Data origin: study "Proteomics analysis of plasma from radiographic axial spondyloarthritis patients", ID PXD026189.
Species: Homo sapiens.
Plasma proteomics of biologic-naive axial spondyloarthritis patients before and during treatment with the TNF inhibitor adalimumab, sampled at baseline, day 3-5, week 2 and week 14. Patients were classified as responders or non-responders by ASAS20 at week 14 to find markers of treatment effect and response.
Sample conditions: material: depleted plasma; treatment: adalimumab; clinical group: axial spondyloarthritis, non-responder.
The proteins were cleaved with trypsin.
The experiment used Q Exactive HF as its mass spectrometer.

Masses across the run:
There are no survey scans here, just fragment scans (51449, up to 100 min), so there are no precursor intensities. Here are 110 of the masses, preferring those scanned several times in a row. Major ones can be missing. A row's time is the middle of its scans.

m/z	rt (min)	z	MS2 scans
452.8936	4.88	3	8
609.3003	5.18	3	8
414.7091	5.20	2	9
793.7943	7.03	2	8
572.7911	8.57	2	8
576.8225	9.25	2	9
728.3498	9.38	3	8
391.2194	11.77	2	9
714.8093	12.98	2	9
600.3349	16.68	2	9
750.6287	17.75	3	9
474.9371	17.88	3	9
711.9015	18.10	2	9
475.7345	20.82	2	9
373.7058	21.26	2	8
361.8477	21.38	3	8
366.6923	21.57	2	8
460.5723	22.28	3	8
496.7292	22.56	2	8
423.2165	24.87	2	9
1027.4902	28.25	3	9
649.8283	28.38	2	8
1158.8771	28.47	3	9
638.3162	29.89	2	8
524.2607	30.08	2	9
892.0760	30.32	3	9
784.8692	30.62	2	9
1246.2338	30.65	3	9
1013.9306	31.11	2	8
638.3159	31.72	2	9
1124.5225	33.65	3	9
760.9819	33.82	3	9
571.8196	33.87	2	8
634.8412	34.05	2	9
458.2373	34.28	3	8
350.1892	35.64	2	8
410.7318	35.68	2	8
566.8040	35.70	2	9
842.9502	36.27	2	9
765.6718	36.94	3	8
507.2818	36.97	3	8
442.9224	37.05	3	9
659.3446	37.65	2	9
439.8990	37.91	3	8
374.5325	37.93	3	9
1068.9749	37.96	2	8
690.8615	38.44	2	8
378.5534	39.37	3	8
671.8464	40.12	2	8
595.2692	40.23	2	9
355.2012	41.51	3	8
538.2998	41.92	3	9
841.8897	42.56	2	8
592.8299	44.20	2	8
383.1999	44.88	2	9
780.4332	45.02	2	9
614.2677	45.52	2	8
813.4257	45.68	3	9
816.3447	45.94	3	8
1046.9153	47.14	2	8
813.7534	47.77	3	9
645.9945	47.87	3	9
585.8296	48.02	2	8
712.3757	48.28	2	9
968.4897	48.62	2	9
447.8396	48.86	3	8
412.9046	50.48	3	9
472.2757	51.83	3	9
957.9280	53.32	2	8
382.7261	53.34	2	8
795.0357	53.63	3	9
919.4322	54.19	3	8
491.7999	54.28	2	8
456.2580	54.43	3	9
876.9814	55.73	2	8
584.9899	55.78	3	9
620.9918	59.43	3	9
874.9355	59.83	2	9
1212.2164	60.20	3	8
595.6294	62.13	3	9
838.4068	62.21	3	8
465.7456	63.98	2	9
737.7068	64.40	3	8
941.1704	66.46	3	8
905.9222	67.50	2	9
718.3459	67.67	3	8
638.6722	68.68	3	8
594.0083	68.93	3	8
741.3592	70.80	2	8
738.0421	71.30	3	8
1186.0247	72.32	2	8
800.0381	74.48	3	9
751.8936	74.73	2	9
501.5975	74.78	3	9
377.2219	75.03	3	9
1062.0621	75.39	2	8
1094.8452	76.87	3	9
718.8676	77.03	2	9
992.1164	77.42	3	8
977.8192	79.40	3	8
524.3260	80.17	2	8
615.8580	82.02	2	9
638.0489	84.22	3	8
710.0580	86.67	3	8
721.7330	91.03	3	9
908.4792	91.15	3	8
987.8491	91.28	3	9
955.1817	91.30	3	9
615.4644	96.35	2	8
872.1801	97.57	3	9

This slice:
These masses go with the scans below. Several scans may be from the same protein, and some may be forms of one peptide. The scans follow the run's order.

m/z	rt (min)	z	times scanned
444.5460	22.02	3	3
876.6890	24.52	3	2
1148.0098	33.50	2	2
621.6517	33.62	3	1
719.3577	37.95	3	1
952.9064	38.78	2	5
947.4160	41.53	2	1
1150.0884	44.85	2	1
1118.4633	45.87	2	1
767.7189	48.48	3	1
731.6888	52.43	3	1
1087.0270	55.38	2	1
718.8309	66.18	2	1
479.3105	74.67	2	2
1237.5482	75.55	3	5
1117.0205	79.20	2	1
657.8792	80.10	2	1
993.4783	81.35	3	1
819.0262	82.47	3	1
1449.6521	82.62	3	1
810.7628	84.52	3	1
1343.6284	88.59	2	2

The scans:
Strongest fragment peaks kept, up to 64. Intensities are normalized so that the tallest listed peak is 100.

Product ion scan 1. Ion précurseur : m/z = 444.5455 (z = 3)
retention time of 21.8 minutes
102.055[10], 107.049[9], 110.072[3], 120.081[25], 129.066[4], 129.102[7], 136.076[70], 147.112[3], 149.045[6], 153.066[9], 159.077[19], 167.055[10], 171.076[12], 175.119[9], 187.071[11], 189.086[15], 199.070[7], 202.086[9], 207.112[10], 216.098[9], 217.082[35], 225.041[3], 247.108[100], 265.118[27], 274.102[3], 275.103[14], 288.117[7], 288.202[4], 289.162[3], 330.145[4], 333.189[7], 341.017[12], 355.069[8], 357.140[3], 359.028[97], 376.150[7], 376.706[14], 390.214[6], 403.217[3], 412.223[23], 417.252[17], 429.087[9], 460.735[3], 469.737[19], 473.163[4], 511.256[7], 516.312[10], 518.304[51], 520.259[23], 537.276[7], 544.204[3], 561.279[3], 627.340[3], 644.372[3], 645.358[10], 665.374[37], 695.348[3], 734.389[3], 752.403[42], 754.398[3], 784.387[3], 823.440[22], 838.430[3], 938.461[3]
Interpretation: EYTDASFTNRK
ID confidence: 99%
Not ruled out: none close
From: Ceruloplasmin (CP, P00450)
Peak annotations:
147.112 y1
417.252 y3
518.304 y4
665.374 y5
333.189 y5²⁺
752.403 y6
376.706 y6²⁺
823.440 y7
412.223 y7²⁺
938.461 y8
469.737 y8²⁺
520.259 y9²⁺
129.102 y1-H2O
734.389 y6-H2O
403.217 y7-H2O²⁺
460.735 y8-H2O²⁺
511.256 y9-H2O²⁺
275.103 b2-H2O
376.150 b3-H2O
102.055 a1
265.118 a2
159.077 internal-AS
187.071 internal-DA
189.086 internal-TD-CO
199.070 internal-TD-H2O
216.098 internal-TN
217.082 internal-TD
274.102 internal-DAS
288.117 internal-TDA
120.081 imm F
136.076 imm Y

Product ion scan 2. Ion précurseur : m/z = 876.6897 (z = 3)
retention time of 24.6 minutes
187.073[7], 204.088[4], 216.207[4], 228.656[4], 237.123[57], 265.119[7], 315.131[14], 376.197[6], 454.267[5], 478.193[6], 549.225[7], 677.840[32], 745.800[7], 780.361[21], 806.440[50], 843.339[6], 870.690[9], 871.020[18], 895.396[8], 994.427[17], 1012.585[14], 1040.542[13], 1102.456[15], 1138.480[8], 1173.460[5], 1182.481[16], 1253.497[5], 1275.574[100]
Interpretation: TYC[Carbamidomethyl]SEPEKVDKDNEDFQESNR plus a potassium ion in place of a proton (+37.956 Da), site not determined
ID confidence: 40%
Not ruled out: none close
From: Ceruloplasmin (CP, P00450), if the peptide is right
Peak annotations:
376.197 y3
780.361 y6
895.396 y7
1138.480 y9
1253.497 y10
994.427 y16²⁺
1102.456 y18²⁺
1182.481 y19²⁺
265.119 b2
745.800 b12²⁺
237.123 a2
870.690 p-H2O³⁺
871.020 p-NH3³⁺

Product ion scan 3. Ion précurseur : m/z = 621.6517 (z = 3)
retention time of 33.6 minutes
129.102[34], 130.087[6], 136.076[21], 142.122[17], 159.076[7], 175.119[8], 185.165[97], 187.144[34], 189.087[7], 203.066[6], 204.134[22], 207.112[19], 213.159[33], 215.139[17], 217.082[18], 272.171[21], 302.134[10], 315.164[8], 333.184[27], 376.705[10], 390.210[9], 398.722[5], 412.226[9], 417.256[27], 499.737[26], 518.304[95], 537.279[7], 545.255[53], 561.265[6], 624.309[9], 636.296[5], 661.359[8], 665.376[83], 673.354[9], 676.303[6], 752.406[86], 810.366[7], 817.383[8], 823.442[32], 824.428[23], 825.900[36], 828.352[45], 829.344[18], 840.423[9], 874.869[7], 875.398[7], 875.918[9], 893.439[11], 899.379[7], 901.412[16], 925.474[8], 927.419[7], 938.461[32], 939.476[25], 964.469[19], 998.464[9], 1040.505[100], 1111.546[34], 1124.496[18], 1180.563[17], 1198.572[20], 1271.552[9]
Against scan 1, this peptide measures about 531.32 Da heavier. The peaks in common include that scan's y4, y5, y5²⁺, y6, y6²⁺, y7, y7²⁺ and y8.
Interpretation: LVYREYTDASFTNRK
ID confidence: 99%
Not ruled out: none close
From: Ceruloplasmin (CP, P00450)
Peak annotations:
417.256 y3
518.304 y4
665.376 y5
333.184 y5²⁺
752.406 y6
376.705 y6²⁺
823.442 y7
412.226 y7²⁺
938.461 y8
825.900 y13²⁺
213.159 b2
661.359 b5
824.428 b6
925.474 b7
1040.505 b8
1111.546 b9
1198.572 b10
129.102 y1-H2O
130.087 y1-NH3
817.383 y13-NH3²⁺
1180.563 b10-H2O
185.165 a2
159.076 internal-AS
189.087 internal-TD-CO
217.082 internal-TD
136.076 imm Y
Probably co-isolated: ITDNM[Oxidation]FC[Carbamidomethyl]AGYKPDEGK/3 at m/z 621.28, with y2 204.134, b2 215.139, y5 545.255, y6 673.354, y8 893.439, y9 964.469, y10 1124.496

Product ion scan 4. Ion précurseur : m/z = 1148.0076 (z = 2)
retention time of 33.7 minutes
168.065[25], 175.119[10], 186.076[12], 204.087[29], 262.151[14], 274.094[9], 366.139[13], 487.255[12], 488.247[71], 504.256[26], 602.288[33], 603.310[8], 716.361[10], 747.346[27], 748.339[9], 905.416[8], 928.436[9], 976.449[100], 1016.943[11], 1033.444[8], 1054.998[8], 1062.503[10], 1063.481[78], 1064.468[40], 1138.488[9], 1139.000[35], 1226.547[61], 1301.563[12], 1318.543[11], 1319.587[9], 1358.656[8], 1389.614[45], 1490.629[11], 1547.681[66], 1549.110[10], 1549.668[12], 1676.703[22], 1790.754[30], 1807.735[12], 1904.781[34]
Interpretation: FNKNNEGTYYSPNYNPQ[Deamidated]SR via the M+1 peak
ID confidence: 90%
Not ruled out: none close
From: Ceruloplasmin (CP, P00450)
Peak annotations:
175.119 y1
262.151 y2
488.247 y4
602.288 y5
976.449 y8
1063.481 y9
1226.547 y10
1389.614 y11
1490.629 y12
1547.681 y13
1676.703 y14
1790.754 y15
1904.781 y16
504.256 b4
747.346 b6
905.416 b8
1016.943 b17²⁺
748.339 y6-NH3
1301.563 b11-NH3
1138.488 p-H2O²⁺
1139.000 p-NH3²⁺

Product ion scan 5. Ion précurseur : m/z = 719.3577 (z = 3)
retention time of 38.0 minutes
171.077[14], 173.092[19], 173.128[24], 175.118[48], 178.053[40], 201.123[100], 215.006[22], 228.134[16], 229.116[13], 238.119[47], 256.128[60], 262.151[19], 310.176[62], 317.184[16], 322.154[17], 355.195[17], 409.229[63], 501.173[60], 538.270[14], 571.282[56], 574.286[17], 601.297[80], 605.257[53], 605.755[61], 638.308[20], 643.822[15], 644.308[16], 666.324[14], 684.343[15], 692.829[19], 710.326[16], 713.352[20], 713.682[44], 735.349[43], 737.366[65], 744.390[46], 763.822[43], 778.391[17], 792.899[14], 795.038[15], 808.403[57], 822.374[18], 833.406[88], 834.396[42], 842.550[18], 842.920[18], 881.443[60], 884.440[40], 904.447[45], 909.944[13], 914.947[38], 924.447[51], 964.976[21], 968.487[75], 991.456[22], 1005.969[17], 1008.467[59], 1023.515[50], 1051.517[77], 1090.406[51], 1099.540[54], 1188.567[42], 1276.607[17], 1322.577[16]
Interpretation: N[Deamidated]LASRPYTFHSHGITYYK
ID confidence: 85%
Not ruled out: none close
From: Ceruloplasmin (CP, P00450)
Peak annotations:
310.176 y2
574.286 y4
744.390 y6
881.443 y7
968.487 y8
229.116 b2
904.447 b8
1051.517 b9
1188.567 b10
638.308 b11²⁺
735.349 b13²⁺
833.406 b15-H2O²⁺
914.947 b16-H2O²⁺
201.123 a2
1023.515 a9
713.352 p-H2O³⁺
713.682 p-NH3³⁺

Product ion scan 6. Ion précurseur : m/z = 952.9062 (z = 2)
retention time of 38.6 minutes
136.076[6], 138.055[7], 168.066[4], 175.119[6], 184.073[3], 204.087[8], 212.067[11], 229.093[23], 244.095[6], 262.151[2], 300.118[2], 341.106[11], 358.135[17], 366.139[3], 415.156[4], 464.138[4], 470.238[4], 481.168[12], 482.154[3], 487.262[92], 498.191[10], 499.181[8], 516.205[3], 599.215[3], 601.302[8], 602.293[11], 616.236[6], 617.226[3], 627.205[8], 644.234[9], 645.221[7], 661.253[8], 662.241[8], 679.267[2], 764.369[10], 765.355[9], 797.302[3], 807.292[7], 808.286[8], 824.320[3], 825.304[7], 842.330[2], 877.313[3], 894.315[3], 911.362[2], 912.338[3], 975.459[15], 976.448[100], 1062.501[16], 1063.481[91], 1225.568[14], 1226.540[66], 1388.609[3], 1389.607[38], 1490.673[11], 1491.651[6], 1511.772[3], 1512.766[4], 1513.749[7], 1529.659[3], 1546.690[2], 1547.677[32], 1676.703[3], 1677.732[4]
Interpretation: NNEGTYYSPN[Deamidated]YNPQSR
ID confidence: 55%
Not ruled out: NNEGTYYSPNYN[Deamidated]PQSR - 40%
From: Ceruloplasmin (CP, P00450)
Peak annotations (best match):
175.119 y1
262.151 y2
487.262 y4
601.302 y5
764.369 y6
976.448 y8
1063.481 y9
1226.540 y10
1389.607 y11
1547.677 y13
1676.703 y14
229.093 b2
358.135 b3
415.156 b4
516.205 b5
679.267 b6
842.330 b7
470.238 y4-NH3
1529.659 y13-H2O
212.067 b2-NH3
341.106 b3-NH3
498.191 b5-H2O
499.181 b5-NH3
661.253 b6-H2O
662.241 b6-NH3
824.320 b7-H2O
825.304 b7-NH3
911.362 b8-H2O
912.338 b8-NH3
244.095 internal-NE
300.118 internal-SPN[Deamidated]
136.076 imm Y

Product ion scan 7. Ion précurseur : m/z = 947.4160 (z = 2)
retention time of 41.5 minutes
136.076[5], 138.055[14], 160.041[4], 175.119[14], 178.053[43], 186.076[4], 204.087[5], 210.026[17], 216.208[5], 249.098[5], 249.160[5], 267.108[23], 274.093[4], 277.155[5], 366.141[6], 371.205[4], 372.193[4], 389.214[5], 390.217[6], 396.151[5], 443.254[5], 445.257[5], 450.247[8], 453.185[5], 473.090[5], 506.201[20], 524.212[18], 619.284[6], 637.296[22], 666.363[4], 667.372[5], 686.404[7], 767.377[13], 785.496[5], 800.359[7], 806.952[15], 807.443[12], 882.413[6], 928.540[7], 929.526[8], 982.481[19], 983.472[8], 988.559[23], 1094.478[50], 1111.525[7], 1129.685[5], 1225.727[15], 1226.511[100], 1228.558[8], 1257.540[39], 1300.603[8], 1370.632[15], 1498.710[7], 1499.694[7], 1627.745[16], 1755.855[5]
Interpretation: EHEGAIYPDN[Deamidated]TTDFQR
ID confidence: 98%
Not ruled out: none close
From: Ceruloplasmin (CP, P00450)
Peak annotations:
175.119 y1
450.247 y3
767.377 y6
1094.478 y9
1257.540 y10
1370.632 y11
267.108 b2
396.151 b3
524.212 b5
637.296 b6
800.359 b7
249.098 b2-H2O
506.201 b5-H2O
619.284 b6-H2O
136.076 imm Y

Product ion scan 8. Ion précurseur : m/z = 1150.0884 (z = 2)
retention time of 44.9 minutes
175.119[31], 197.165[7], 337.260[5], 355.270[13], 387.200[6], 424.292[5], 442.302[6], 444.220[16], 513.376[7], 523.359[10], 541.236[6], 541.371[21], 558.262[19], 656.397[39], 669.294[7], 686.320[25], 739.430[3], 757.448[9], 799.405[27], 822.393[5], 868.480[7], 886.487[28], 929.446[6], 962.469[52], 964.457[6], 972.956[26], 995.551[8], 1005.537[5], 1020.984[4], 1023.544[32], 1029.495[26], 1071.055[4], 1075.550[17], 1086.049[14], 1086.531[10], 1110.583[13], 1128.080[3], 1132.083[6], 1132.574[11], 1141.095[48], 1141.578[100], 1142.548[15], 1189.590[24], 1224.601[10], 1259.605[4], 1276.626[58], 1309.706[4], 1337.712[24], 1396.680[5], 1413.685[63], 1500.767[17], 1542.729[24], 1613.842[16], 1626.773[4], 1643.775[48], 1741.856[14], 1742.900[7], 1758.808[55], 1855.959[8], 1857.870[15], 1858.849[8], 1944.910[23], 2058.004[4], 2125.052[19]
Interpretation: KLISVDTEHSNIYLQNGPDR
ID confidence: 99%
Not ruled out: none close
From: Ceruloplasmin (CP, P00450)
Peak annotations:
175.119 y1
387.200 y3
444.220 y4
558.262 y5
686.320 y6
799.405 y7
962.469 y8
1075.550 y9
1189.590 y10
1276.626 y11
1413.685 y12
1542.729 y13
1643.775 y14
822.393 y14²⁺
1758.808 y15
1857.870 y16
929.446 y16²⁺
1944.910 y17
972.956 y17²⁺
2058.004 y18
1029.495 y18²⁺
1086.049 y19²⁺
355.270 b3
442.302 b4
541.371 b5
656.397 b6
757.448 b7
886.487 b8
1023.544 b9
1110.583 b10
1337.712 b12
1500.767 b13
1613.842 b14
1855.959 b16
2125.052 b19
541.236 y5-NH3
669.294 y6-NH3
1259.605 y11-NH3
1020.984 y18-NH3²⁺
337.260 b3-H2O
424.292 b4-H2O
523.359 b5-H2O
739.430 b7-H2O
868.480 b8-H2O
513.376 a5
995.551 a9
1309.706 a12
1141.578 p-NH3²⁺

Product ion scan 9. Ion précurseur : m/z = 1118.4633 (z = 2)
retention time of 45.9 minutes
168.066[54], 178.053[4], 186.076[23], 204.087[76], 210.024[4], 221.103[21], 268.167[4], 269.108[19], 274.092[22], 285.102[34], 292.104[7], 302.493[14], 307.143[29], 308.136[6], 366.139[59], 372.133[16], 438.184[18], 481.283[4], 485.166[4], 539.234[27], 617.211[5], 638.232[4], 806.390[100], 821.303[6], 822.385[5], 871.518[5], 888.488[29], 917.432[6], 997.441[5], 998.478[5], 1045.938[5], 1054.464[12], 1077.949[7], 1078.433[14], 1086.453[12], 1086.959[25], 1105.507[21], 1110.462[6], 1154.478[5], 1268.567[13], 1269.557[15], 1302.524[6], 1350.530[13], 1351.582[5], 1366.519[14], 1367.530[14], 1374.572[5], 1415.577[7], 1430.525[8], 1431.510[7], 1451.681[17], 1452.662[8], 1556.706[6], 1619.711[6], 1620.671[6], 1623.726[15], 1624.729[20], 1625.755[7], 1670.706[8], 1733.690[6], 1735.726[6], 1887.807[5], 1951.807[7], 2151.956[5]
Interpretation: M[Oxidation]HSMNGFM[Oxidation]YGNQPGLTMC[Carbamidomethyl]K
ID confidence: 99%
Not ruled out: none close
From: Ceruloplasmin (CP, P00450)
Peak annotations:
307.143 y2
438.184 y3
539.234 y4
806.390 y7
1105.507 y10
1268.567 y11
1619.711 y14
1951.807 y17
285.102 b2
372.133 b3
617.211 b5
821.303 b7
1430.525 b12
917.432 y8-NH3
1887.807 y17-CH4SO
221.103 b2-CH4SO
308.136 b3-CH4SO
485.166 b4-H2O
1366.519 b12-CH4SO
1086.453 p-CH4SO²⁺
268.167 internal-PGL
1086.959 p-CH4SO²⁺+i
1367.530 b12-CH4SO+i

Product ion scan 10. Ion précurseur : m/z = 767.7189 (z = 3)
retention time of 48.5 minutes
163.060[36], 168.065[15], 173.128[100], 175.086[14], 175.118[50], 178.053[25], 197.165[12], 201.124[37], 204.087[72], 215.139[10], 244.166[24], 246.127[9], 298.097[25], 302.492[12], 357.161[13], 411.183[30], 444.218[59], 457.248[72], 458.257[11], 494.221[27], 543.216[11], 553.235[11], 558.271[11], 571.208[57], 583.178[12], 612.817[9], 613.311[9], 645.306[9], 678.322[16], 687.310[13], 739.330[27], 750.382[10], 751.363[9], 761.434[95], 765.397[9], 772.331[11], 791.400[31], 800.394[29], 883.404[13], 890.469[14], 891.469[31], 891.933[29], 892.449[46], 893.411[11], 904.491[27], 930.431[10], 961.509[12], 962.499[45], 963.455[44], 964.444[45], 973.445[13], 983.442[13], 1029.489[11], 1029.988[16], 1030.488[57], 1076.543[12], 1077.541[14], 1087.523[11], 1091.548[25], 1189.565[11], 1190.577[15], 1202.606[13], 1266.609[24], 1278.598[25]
Compared with scan 8, this peptide measures about 1.97 Da heavier. The peaks in common include scan 8's y1 and y4. Moved by the same mass, divided by the ion's charge: scan 8's y11 to 1278.598, y16²⁺ to 930.431, y18²⁺ to 1030.488.
Interpretation: KLISVDTEHSN[Deamidated]IYLQN[Deamidated]GPDR
ID confidence: 60%
Not ruled out: KLISVDTEHSN[Deamidated]IYLQ[Deamidated]NGPDR - 25%
From: Ceruloplasmin (CP, P00450)
Peak annotations (best match):
175.118 y1
444.218 y4
687.310 y6
800.394 y7
963.455 y8
1076.543 y9
1278.598 y11
930.431 y16²⁺
1030.488 y18²⁺
613.311 b11²⁺
1077.541 y9+i

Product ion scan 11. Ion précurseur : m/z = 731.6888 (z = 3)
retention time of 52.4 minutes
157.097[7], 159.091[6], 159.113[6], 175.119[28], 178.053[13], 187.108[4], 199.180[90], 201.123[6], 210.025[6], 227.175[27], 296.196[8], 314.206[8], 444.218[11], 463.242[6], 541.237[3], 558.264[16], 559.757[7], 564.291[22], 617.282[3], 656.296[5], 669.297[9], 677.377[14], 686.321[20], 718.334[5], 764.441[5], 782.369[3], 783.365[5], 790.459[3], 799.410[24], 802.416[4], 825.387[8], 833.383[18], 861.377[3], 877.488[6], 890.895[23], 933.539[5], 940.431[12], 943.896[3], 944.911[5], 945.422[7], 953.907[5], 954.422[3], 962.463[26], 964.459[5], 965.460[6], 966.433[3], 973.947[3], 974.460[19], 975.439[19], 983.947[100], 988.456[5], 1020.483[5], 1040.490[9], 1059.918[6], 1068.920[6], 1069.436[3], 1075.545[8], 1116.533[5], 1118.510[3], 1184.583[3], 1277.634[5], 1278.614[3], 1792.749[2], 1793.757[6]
Compared with scan 8, this peptide measures about 106.12 Da lighter. The peaks in common include that scan's y1, y4, y5, y6, y7, y8 and y9.
Interpretation: LISVDTEHSNIYLQNGPDR with a sodium ion in place of a proton (+21.982 Da); the site is not settled
ID confidence: 90%
Not ruled out: none close
From: Ceruloplasmin (CP, P00450)
Peak annotations:
175.119 y1
444.218 y4
558.264 y5
686.321 y6
799.410 y7
962.463 y8
1075.545 y9
833.383 y14²⁺
890.895 y15²⁺
940.431 y16²⁺
983.947 y17²⁺
656.296 y17³⁺
1040.490 y18²⁺
227.175 b2
314.206 b3
1118.510 b10
559.757 b10²⁺
541.237 y5-NH3
669.297 y6-NH3
975.439 y17-NH3²⁺
296.196 b3-H2O
199.180 a2
159.113 internal-SV-CO
187.108 internal-SV
201.123 internal-IS

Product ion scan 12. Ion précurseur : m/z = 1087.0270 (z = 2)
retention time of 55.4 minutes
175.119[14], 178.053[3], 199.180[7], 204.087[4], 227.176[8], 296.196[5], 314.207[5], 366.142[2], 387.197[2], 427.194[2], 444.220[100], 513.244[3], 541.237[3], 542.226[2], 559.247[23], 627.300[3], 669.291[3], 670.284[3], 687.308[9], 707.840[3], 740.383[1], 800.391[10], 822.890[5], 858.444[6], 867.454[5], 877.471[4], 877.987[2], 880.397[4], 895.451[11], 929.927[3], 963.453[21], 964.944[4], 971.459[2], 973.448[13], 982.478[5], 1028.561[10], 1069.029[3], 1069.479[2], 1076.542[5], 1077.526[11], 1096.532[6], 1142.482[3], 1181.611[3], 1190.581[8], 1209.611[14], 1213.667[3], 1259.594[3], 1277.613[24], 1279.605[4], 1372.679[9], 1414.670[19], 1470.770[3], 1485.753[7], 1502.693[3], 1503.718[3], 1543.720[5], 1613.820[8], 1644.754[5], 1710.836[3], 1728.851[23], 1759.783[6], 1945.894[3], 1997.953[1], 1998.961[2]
Interpretation: LISVDTEHSNIYLQN[Deamidated]GPDR via the M+1 peak
ID confidence: 90%
Not ruled out: none close
From: Ceruloplasmin (CP, P00450)
Peak annotations:
175.119 y1
387.197 y3
444.220 y4
559.247 y5
687.308 y6
800.391 y7
963.453 y8
1076.542 y9
1190.581 y10
1277.613 y11
1414.670 y12
707.840 y12²⁺
1543.720 y13
1644.754 y14
822.890 y14²⁺
1759.783 y15
880.397 y15²⁺
929.927 y16²⁺
1945.894 y17
973.448 y17²⁺
227.176 b2
314.207 b3
895.451 b8
982.478 b9
1096.532 b10
1209.611 b11
1372.679 b12
1485.753 b13
1613.820 b14
1728.851 b15
1997.953 b18
427.194 y4-NH3
541.237 y5-H2O
542.226 y5-NH3
669.291 y6-H2O
670.284 y6-NH3
1259.594 y11-H2O
964.944 y17-NH3²⁺
296.196 b3-H2O
740.383 b7-H2O
1710.836 b15-H2O
199.180 a2
867.454 a8
1181.611 a11
1077.526 p-H2O²⁺
1998.961 b18+i

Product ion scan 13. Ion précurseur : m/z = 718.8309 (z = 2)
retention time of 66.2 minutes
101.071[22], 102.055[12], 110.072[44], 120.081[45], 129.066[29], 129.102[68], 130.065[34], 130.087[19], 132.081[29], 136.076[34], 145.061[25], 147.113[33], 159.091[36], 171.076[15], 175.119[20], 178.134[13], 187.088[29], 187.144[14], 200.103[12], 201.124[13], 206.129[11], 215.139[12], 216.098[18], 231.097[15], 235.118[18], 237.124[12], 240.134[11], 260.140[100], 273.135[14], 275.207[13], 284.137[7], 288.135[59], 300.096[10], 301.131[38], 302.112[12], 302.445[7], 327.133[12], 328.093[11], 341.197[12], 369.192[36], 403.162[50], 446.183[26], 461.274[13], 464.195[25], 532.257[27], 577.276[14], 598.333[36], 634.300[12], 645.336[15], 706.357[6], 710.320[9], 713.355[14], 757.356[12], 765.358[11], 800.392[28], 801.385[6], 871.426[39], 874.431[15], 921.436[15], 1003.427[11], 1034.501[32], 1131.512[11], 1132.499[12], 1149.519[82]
Interpretation: TWDYASDHGEKK
ID confidence: 90%
Not ruled out: none close
From: Ceruloplasmin (CP, P00450)
Peak annotations:
147.113 y1
275.207 y2
461.274 y4
598.333 y5
713.355 y6
800.392 y7
871.426 y8
1034.501 y9
1149.519 y10
288.135 b2
403.162 b3
129.102 y1-H2O
130.087 y1-NH3
1131.512 y10-H2O
1132.499 y10-NH3
260.140 a2
710.320 p-NH3²⁺
302.112 internal-WD
102.055 imm E
110.072 imm H
136.076 imm Y
159.091 imm W

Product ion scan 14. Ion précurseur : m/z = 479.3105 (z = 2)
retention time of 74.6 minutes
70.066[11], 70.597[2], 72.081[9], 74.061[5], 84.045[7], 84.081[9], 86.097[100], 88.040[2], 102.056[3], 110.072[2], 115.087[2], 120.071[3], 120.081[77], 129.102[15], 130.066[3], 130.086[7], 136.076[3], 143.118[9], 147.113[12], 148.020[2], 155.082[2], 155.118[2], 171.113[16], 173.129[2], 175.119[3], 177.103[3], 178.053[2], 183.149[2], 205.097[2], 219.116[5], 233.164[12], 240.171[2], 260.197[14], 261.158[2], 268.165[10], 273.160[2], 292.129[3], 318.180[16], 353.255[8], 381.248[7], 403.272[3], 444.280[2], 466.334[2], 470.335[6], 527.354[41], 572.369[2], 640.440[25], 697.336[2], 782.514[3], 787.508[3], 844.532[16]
Interpretation: LGFLGPIIK
ID confidence: 99%
Not ruled out: none close
From: Ceruloplasmin (CP, P00450)
Peak annotations:
147.113 y1
260.197 y2
470.335 y4
527.354 y5
640.440 y6
787.508 y7
844.532 y8
171.113 b2
318.180 b3
129.102 y1-H2O
130.086 y1-NH3
143.118 a2
155.082 internal-GP
177.103 internal-GF-CO
205.097 internal-GF
233.164 internal-FL-CO
261.158 internal-FL
268.165 internal-LGP
381.248 internal-LGPI
70.066 imm P
84.081 imm K-NH3
86.097 imm L/I
120.081 imm F

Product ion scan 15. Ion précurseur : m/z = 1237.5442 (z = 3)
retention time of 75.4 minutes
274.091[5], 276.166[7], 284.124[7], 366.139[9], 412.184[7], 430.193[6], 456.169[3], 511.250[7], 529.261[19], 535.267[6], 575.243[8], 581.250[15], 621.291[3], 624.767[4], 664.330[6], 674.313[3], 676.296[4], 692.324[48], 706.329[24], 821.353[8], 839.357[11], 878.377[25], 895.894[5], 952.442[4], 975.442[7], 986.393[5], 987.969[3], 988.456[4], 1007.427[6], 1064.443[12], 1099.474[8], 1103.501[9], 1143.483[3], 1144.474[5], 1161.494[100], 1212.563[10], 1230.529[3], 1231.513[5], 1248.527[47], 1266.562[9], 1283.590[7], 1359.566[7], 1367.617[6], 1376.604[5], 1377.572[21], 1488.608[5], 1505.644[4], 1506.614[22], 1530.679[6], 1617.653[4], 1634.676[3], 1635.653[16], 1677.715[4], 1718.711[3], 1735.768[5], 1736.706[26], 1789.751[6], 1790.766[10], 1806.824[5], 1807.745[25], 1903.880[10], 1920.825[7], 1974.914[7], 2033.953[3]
Interpretation: ADDKVYPGEQYTYM[Oxidation]LLATEEQ[Deamidated]SPGEGDGNC[Carbamidomethyl]VTR
ID confidence: 98%
Not ruled out: none close
From: Ceruloplasmin (CP, P00450)
Peak annotations:
276.166 y2
535.267 y4
706.329 y6
821.353 y7
878.377 y8
1007.427 y9
1064.443 y10
1161.494 y11
581.250 y11²⁺
1248.527 y12
624.767 y12²⁺
1377.572 y13
1506.614 y14
1635.653 y15
1736.706 y16
1807.745 y17
1920.825 y18
430.193 b4
529.261 b5
692.324 b6
975.442 b9
1103.501 b10
1266.562 b11
1367.617 b12
1530.679 b13
1677.715 b14
839.357 b14²⁺
895.894 b15²⁺
1903.880 b16
952.442 b16²⁺
1974.914 b17
987.969 b17²⁺
1143.483 y11-H2O
1144.474 y11-NH3
1230.529 y12-H2O
1231.513 y12-NH3
1359.566 y13-H2O
1488.608 y14-H2O
1617.653 y15-H2O
412.184 b4-H2O
511.250 b5-H2O
674.313 b6-H2O
664.330 a6
284.124 internal-PGE
456.169 internal-PGEGD
575.243 internal-PGEQY
676.296 internal-PGEQYT

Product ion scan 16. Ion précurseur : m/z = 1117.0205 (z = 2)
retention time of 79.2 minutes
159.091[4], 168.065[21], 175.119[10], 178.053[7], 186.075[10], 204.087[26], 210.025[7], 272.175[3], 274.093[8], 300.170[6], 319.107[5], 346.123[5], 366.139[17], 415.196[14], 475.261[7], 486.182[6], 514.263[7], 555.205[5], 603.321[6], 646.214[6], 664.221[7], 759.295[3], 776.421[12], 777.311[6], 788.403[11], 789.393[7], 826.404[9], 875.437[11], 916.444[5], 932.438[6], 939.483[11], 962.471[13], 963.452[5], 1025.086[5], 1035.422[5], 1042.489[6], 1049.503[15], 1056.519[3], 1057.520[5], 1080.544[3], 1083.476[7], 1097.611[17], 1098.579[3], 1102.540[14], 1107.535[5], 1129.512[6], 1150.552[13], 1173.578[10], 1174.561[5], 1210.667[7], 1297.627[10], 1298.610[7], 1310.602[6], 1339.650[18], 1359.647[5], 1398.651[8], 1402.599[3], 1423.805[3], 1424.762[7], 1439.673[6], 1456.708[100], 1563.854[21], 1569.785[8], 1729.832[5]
Interpretation: TEDSAC[Carbamidomethyl]IPWAYYSTVDQVK
ID confidence: 90%
Not ruled out: none close
From: Ceruloplasmin (CP, P00450)
Peak annotations:
776.421 y7
939.483 y8
1102.540 y9
1173.578 y10
1359.647 y11
1456.708 y12
1569.785 y13
1729.832 y14
346.123 b3
664.221 b6
777.311 b7
1439.673 y12-NH3
486.182 b5-H2O
646.214 b6-H2O
759.295 b7-H2O
319.107 internal-SAC[Carbamidomethyl]
159.091 imm W

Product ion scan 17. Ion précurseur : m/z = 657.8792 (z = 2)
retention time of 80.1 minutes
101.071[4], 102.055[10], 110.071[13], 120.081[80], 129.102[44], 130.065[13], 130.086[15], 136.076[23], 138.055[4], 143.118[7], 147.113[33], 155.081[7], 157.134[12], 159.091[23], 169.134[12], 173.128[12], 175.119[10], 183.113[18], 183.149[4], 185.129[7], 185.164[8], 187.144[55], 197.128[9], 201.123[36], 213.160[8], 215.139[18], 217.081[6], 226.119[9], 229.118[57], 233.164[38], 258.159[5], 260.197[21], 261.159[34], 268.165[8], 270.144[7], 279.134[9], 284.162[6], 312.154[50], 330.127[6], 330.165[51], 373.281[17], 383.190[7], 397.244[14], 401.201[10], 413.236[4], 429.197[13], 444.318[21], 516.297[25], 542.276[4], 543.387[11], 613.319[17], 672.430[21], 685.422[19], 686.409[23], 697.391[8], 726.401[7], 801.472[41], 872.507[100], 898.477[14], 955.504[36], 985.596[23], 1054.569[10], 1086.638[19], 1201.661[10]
Interpretation: LDTLAQ[Deamidated]EVALLK
ID confidence: 99%
Not ruled out: none close
From: Tetranectin (CLEC3B, P05452)
Peak annotations:
147.113 y1
260.197 y2
373.281 y3
444.318 y4
543.387 y5
672.430 y6
801.472 y7
872.507 y8
985.596 y9
1086.638 y10
1201.661 y11
229.118 b2
330.165 b3
129.102 y1-H2O
130.086 y1-NH3
312.154 b3-H2O
201.123 a2
157.134 internal-LA-CO
185.129 internal-LA
187.144 internal-TL-CO
197.128 internal-TL-H2O
215.139 internal-TL
217.081 internal-DT
330.127 internal-AQ[Deamidated]E
401.201 internal-DTLA
413.236 internal-EVAL
429.197 internal-AQ[Deamidated]EV
102.055 imm E

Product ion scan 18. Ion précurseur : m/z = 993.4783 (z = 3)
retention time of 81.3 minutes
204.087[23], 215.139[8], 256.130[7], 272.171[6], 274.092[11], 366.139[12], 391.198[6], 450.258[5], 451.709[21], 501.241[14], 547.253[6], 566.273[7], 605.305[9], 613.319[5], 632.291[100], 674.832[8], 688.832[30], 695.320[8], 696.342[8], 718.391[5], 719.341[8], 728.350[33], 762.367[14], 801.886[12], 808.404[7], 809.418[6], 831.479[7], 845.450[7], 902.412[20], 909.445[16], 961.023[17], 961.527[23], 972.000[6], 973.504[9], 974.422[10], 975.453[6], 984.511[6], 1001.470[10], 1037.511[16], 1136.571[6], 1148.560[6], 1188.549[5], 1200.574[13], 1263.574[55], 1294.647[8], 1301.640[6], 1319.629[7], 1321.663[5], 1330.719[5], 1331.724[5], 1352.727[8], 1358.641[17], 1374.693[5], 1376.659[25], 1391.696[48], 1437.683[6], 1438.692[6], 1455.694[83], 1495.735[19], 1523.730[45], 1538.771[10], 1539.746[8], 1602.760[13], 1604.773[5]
Interpretation: HRGVYSSDVFDIFPGTYQTLEM[Oxidation]FPR
ID confidence: 99%
Not ruled out: none close
From: Ceruloplasmin (CP, P00450)
Peak annotations:
272.171 y2
566.273 y4
695.320 y5
808.404 y6
909.445 y7
1037.511 y8
1200.574 y9
1358.641 y11
1455.694 y12
728.350 y12²⁺
1602.760 y13
801.886 y13²⁺
450.258 b4
613.319 b5
902.412 b8
451.709 b8²⁺
1001.470 b9
501.241 b9²⁺
1148.560 b10
1263.574 b11
632.291 b11²⁺
1376.659 b12
688.832 b12²⁺
1523.730 b13
762.367 b13²⁺
845.450 y7-CH4SO
973.504 y8-CH4SO
1136.571 y9-CH4SO
1294.647 y11-CH4SO
1391.696 y12-CH4SO
1437.683 y12-H2O
719.341 y12-H2O²⁺
1538.771 y13-CH4SO
1495.735 a13
215.139 internal-TL
256.130 internal-PGT
547.253 internal-PGTYQ
1438.692 y12-H2O+i

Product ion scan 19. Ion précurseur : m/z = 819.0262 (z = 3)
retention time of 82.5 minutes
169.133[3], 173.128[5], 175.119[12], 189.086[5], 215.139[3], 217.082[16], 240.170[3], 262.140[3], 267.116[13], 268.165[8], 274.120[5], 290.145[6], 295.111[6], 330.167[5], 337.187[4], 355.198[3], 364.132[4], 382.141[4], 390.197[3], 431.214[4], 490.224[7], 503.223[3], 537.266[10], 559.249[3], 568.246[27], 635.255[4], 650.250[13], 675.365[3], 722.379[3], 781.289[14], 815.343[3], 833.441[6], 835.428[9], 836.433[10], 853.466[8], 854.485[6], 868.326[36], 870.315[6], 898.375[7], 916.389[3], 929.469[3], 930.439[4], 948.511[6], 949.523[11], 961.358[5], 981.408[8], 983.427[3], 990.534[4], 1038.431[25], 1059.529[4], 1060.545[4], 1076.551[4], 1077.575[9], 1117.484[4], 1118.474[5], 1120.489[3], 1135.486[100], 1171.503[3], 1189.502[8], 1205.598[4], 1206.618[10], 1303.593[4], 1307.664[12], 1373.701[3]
Interpretation: MYSVNGYTFGSLPGLSMC[Carbamidomethyl]AEDR
ID confidence: 99%
Not ruled out: none close
From: Ceruloplasmin (CP, P00450)
Peak annotations:
175.119 y1
290.145 y2
490.224 y4
650.250 y5
781.289 y6
868.326 y7
981.408 y8
1038.431 y9
1135.486 y10
568.246 y10²⁺
295.111 b2
382.141 b3
815.343 b7
916.389 b8
1117.484 y10-H2O
364.132 b3-H2O
635.255 b6-NH3
898.375 b8-H2O
1189.502 b11-H2O
267.116 a2
268.165 internal-LPG
355.198 internal-GSLP

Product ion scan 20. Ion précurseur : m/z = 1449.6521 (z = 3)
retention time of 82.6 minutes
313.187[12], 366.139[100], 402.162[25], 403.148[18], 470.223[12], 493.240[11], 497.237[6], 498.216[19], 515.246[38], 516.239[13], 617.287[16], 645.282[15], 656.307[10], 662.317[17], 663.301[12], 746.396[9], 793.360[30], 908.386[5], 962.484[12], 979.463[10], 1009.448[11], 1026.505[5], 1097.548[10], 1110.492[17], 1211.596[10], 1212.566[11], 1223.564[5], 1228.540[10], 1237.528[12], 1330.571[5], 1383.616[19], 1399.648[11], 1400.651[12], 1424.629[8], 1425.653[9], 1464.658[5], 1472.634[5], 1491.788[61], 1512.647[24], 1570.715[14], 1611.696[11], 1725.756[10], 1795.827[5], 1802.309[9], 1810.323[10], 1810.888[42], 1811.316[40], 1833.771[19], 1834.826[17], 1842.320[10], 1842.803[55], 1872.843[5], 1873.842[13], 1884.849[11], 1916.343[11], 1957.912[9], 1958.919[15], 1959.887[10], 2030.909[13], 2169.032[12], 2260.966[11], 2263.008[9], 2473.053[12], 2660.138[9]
Interpretation: DTANLFPQTSLTLHM[Oxidation]WPDTEGTFN[Deamidated]VEC[Carbamidomethyl]LTTDHYTGGMK via the M+1 peak
ID confidence: 90%
Not ruled out: none close
From: Ceruloplasmin (CP, P00450)
Peak annotations:
493.240 y5
656.307 y6
793.360 y7
908.386 y8
1009.448 y9
1110.492 y10
1223.564 y11
1383.616 y12
1512.647 y13
1611.696 y14
1873.842 y16
1237.528 y22²⁺
2660.138 y23
1330.571 y23²⁺
1472.634 y25²⁺
1842.803 y32²⁺
1916.343 y33²⁺
402.162 b4
515.246 b5
662.317 b6
497.237 b5-H2O
498.216 b5-NH3
645.282 b6-NH3
2169.032 b19-NH3
1228.540 b22-NH3²⁺
403.148 internal-DTEG

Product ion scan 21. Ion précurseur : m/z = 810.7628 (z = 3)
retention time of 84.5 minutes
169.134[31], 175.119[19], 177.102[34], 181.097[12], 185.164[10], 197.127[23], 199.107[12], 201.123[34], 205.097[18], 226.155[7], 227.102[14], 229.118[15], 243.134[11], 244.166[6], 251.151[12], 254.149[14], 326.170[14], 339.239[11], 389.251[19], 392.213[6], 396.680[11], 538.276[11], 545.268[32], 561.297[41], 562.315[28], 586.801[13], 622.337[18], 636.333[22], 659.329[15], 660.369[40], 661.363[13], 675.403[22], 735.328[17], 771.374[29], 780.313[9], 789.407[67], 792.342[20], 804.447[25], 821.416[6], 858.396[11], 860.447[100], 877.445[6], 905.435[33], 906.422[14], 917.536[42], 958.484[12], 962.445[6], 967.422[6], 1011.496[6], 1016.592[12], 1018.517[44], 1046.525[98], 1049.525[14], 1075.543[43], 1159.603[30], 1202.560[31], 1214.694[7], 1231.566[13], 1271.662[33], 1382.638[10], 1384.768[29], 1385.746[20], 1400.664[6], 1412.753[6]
Interpretation: PEEEHLGILGPVIWAEVGDTIR
ID confidence: 99%
Not ruled out: none close
From: Ceruloplasmin (CP, P00450)
Peak annotations:
175.119 y1
389.251 y3
561.297 y5
660.369 y6
789.407 y7
860.447 y8
1046.525 y9
1159.603 y10
1412.753 y13
227.102 b2
735.328 b6
792.342 b7
396.680 b7²⁺
905.435 b8
1018.517 b9
1075.543 b10
538.276 b10²⁺
586.801 b11²⁺
1271.662 b12
636.333 b12²⁺
1384.768 b13
199.107 a2
877.445 a8
169.134 internal-PV-CO
197.127 internal-PV
201.123 internal-EV-CO
229.118 internal-EV
251.151 internal-HL
254.149 internal-GPV

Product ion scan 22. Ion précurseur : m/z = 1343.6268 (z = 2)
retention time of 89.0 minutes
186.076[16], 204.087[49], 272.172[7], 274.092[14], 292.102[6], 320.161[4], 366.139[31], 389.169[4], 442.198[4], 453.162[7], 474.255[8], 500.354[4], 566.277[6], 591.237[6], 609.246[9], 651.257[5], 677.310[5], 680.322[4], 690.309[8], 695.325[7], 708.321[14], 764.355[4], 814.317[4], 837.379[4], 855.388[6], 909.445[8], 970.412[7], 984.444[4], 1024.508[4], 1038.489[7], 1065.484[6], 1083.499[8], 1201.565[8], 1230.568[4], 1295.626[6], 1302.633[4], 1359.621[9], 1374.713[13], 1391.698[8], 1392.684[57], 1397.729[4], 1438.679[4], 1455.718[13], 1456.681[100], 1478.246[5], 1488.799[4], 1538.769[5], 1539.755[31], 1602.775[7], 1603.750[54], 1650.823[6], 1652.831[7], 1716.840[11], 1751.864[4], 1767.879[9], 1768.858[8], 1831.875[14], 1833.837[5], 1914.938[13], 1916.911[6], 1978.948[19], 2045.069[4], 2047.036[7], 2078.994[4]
Compared with scan 18, the neutral mass is about 292.17 Da lighter. The peaks in common include scan 18's y2, y4, y5 and y7.
Interpretation: GVYSSDVFDIFPGTYQ[Deamidated]TLEM[Oxidation]FPR
ID confidence: 99%
Not ruled out: none close
From: Ceruloplasmin (CP, P00450)
Peak annotations:
272.172 y2
566.277 y4
695.325 y5
909.445 y7
1038.489 y8
1201.565 y9
1359.621 y11
680.322 y11²⁺
1456.681 y12
1603.750 y13
1716.840 y14
1831.875 y15
1978.948 y16
320.161 b3
609.246 b6
708.321 b7
855.388 b8
970.412 b9
1083.499 b10
1230.568 b11
677.310 y5-H2O
1295.626 y11-CH4SO
1392.684 y12-CH4SO
1438.679 y12-H2O
1539.755 y13-CH4SO
1652.831 y14-CH4SO
1914.938 y16-CH4SO
591.237 b6-H2O
690.309 b7-H2O
837.379 b8-H2O
1065.484 b10-H2O
389.169 internal-SSDV
453.162 internal-YSSD

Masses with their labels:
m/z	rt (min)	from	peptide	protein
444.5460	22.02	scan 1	EYTDASFTNRK	CP
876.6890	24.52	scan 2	TYC[Carbamidomethyl]SEPEKVDKDNEDFQESNR, carrying a potassium ion in place of a proton (+37.956 Da) at an undetermined site (only a guess)	CP, if the peptide is right
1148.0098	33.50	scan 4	FNKNNEGTYYSPNYNPQ[Deamidated]SR via the M+1 peak	CP
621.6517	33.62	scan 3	LVYREYTDASFTNRK	CP
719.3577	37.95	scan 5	N[Deamidated]LASRPYTFHSHGITYYK	CP
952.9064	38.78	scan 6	NNEGTYYSPN[Deamidated]YNPQSR (site uncertain)	CP
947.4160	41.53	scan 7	EHEGAIYPDN[Deamidated]TTDFQR	CP
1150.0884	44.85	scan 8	KLISVDTEHSNIYLQNGPDR	CP
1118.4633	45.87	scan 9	M[Oxidation]HSMNGFM[Oxidation]YGNQPGLTMC[Carbamidomethyl]K	CP
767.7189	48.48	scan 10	KLISVDTEHSN[Deamidated]IYLQN[Deamidated]GPDR (site uncertain)	CP
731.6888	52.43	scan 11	LISVDTEHSNIYLQNGPDR plus a sodium ion in place of a proton (+21.982 Da), site not determined	CP
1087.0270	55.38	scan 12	LISVDTEHSNIYLQN[Deamidated]GPDR via the M+1 peak	CP
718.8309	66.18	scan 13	TWDYASDHGEKK	CP
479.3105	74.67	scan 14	LGFLGPIIK	CP
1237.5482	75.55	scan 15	ADDKVYPGEQYTYM[Oxidation]LLATEEQ[Deamidated]SPGEGDGNC[Carbamidomethyl]VTR	CP
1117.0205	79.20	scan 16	TEDSAC[Carbamidomethyl]IPWAYYSTVDQVK	CP
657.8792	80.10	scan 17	LDTLAQ[Deamidated]EVALLK	CLEC3B
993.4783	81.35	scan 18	HRGVYSSDVFDIFPGTYQTLEM[Oxidation]FPR	CP
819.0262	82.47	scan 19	MYSVNGYTFGSLPGLSMC[Carbamidomethyl]AEDR	CP
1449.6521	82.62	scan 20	DTANLFPQTSLTLHM[Oxidation]WPDTEGTFN[Deamidated]VEC[Carbamidomethyl]LTTDHYTGGMK via the M+1 peak	CP
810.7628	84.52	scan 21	PEEEHLGILGPVIWAEVGDTIR	CP
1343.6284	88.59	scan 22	GVYSSDVFDIFPGTYQ[Deamidated]TLEM[Oxidation]FPR	CP

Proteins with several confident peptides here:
- Scans 1, 3, 4, 5, 6, 7, 8, 9, 10, 11, 12, 13, 14, 15, 16, 18, 19, 20, 21 and 22: 18 peptides of Ceruloplasmin (CP, P00450). These scans cover residues 32-62, 90-98, 111-177, 259-280, 423-437, 441-462, 482-500, 620-638, 673-710, 869-887 and 1007-1031 of its 1065 residues. Scan 2 may belong here too.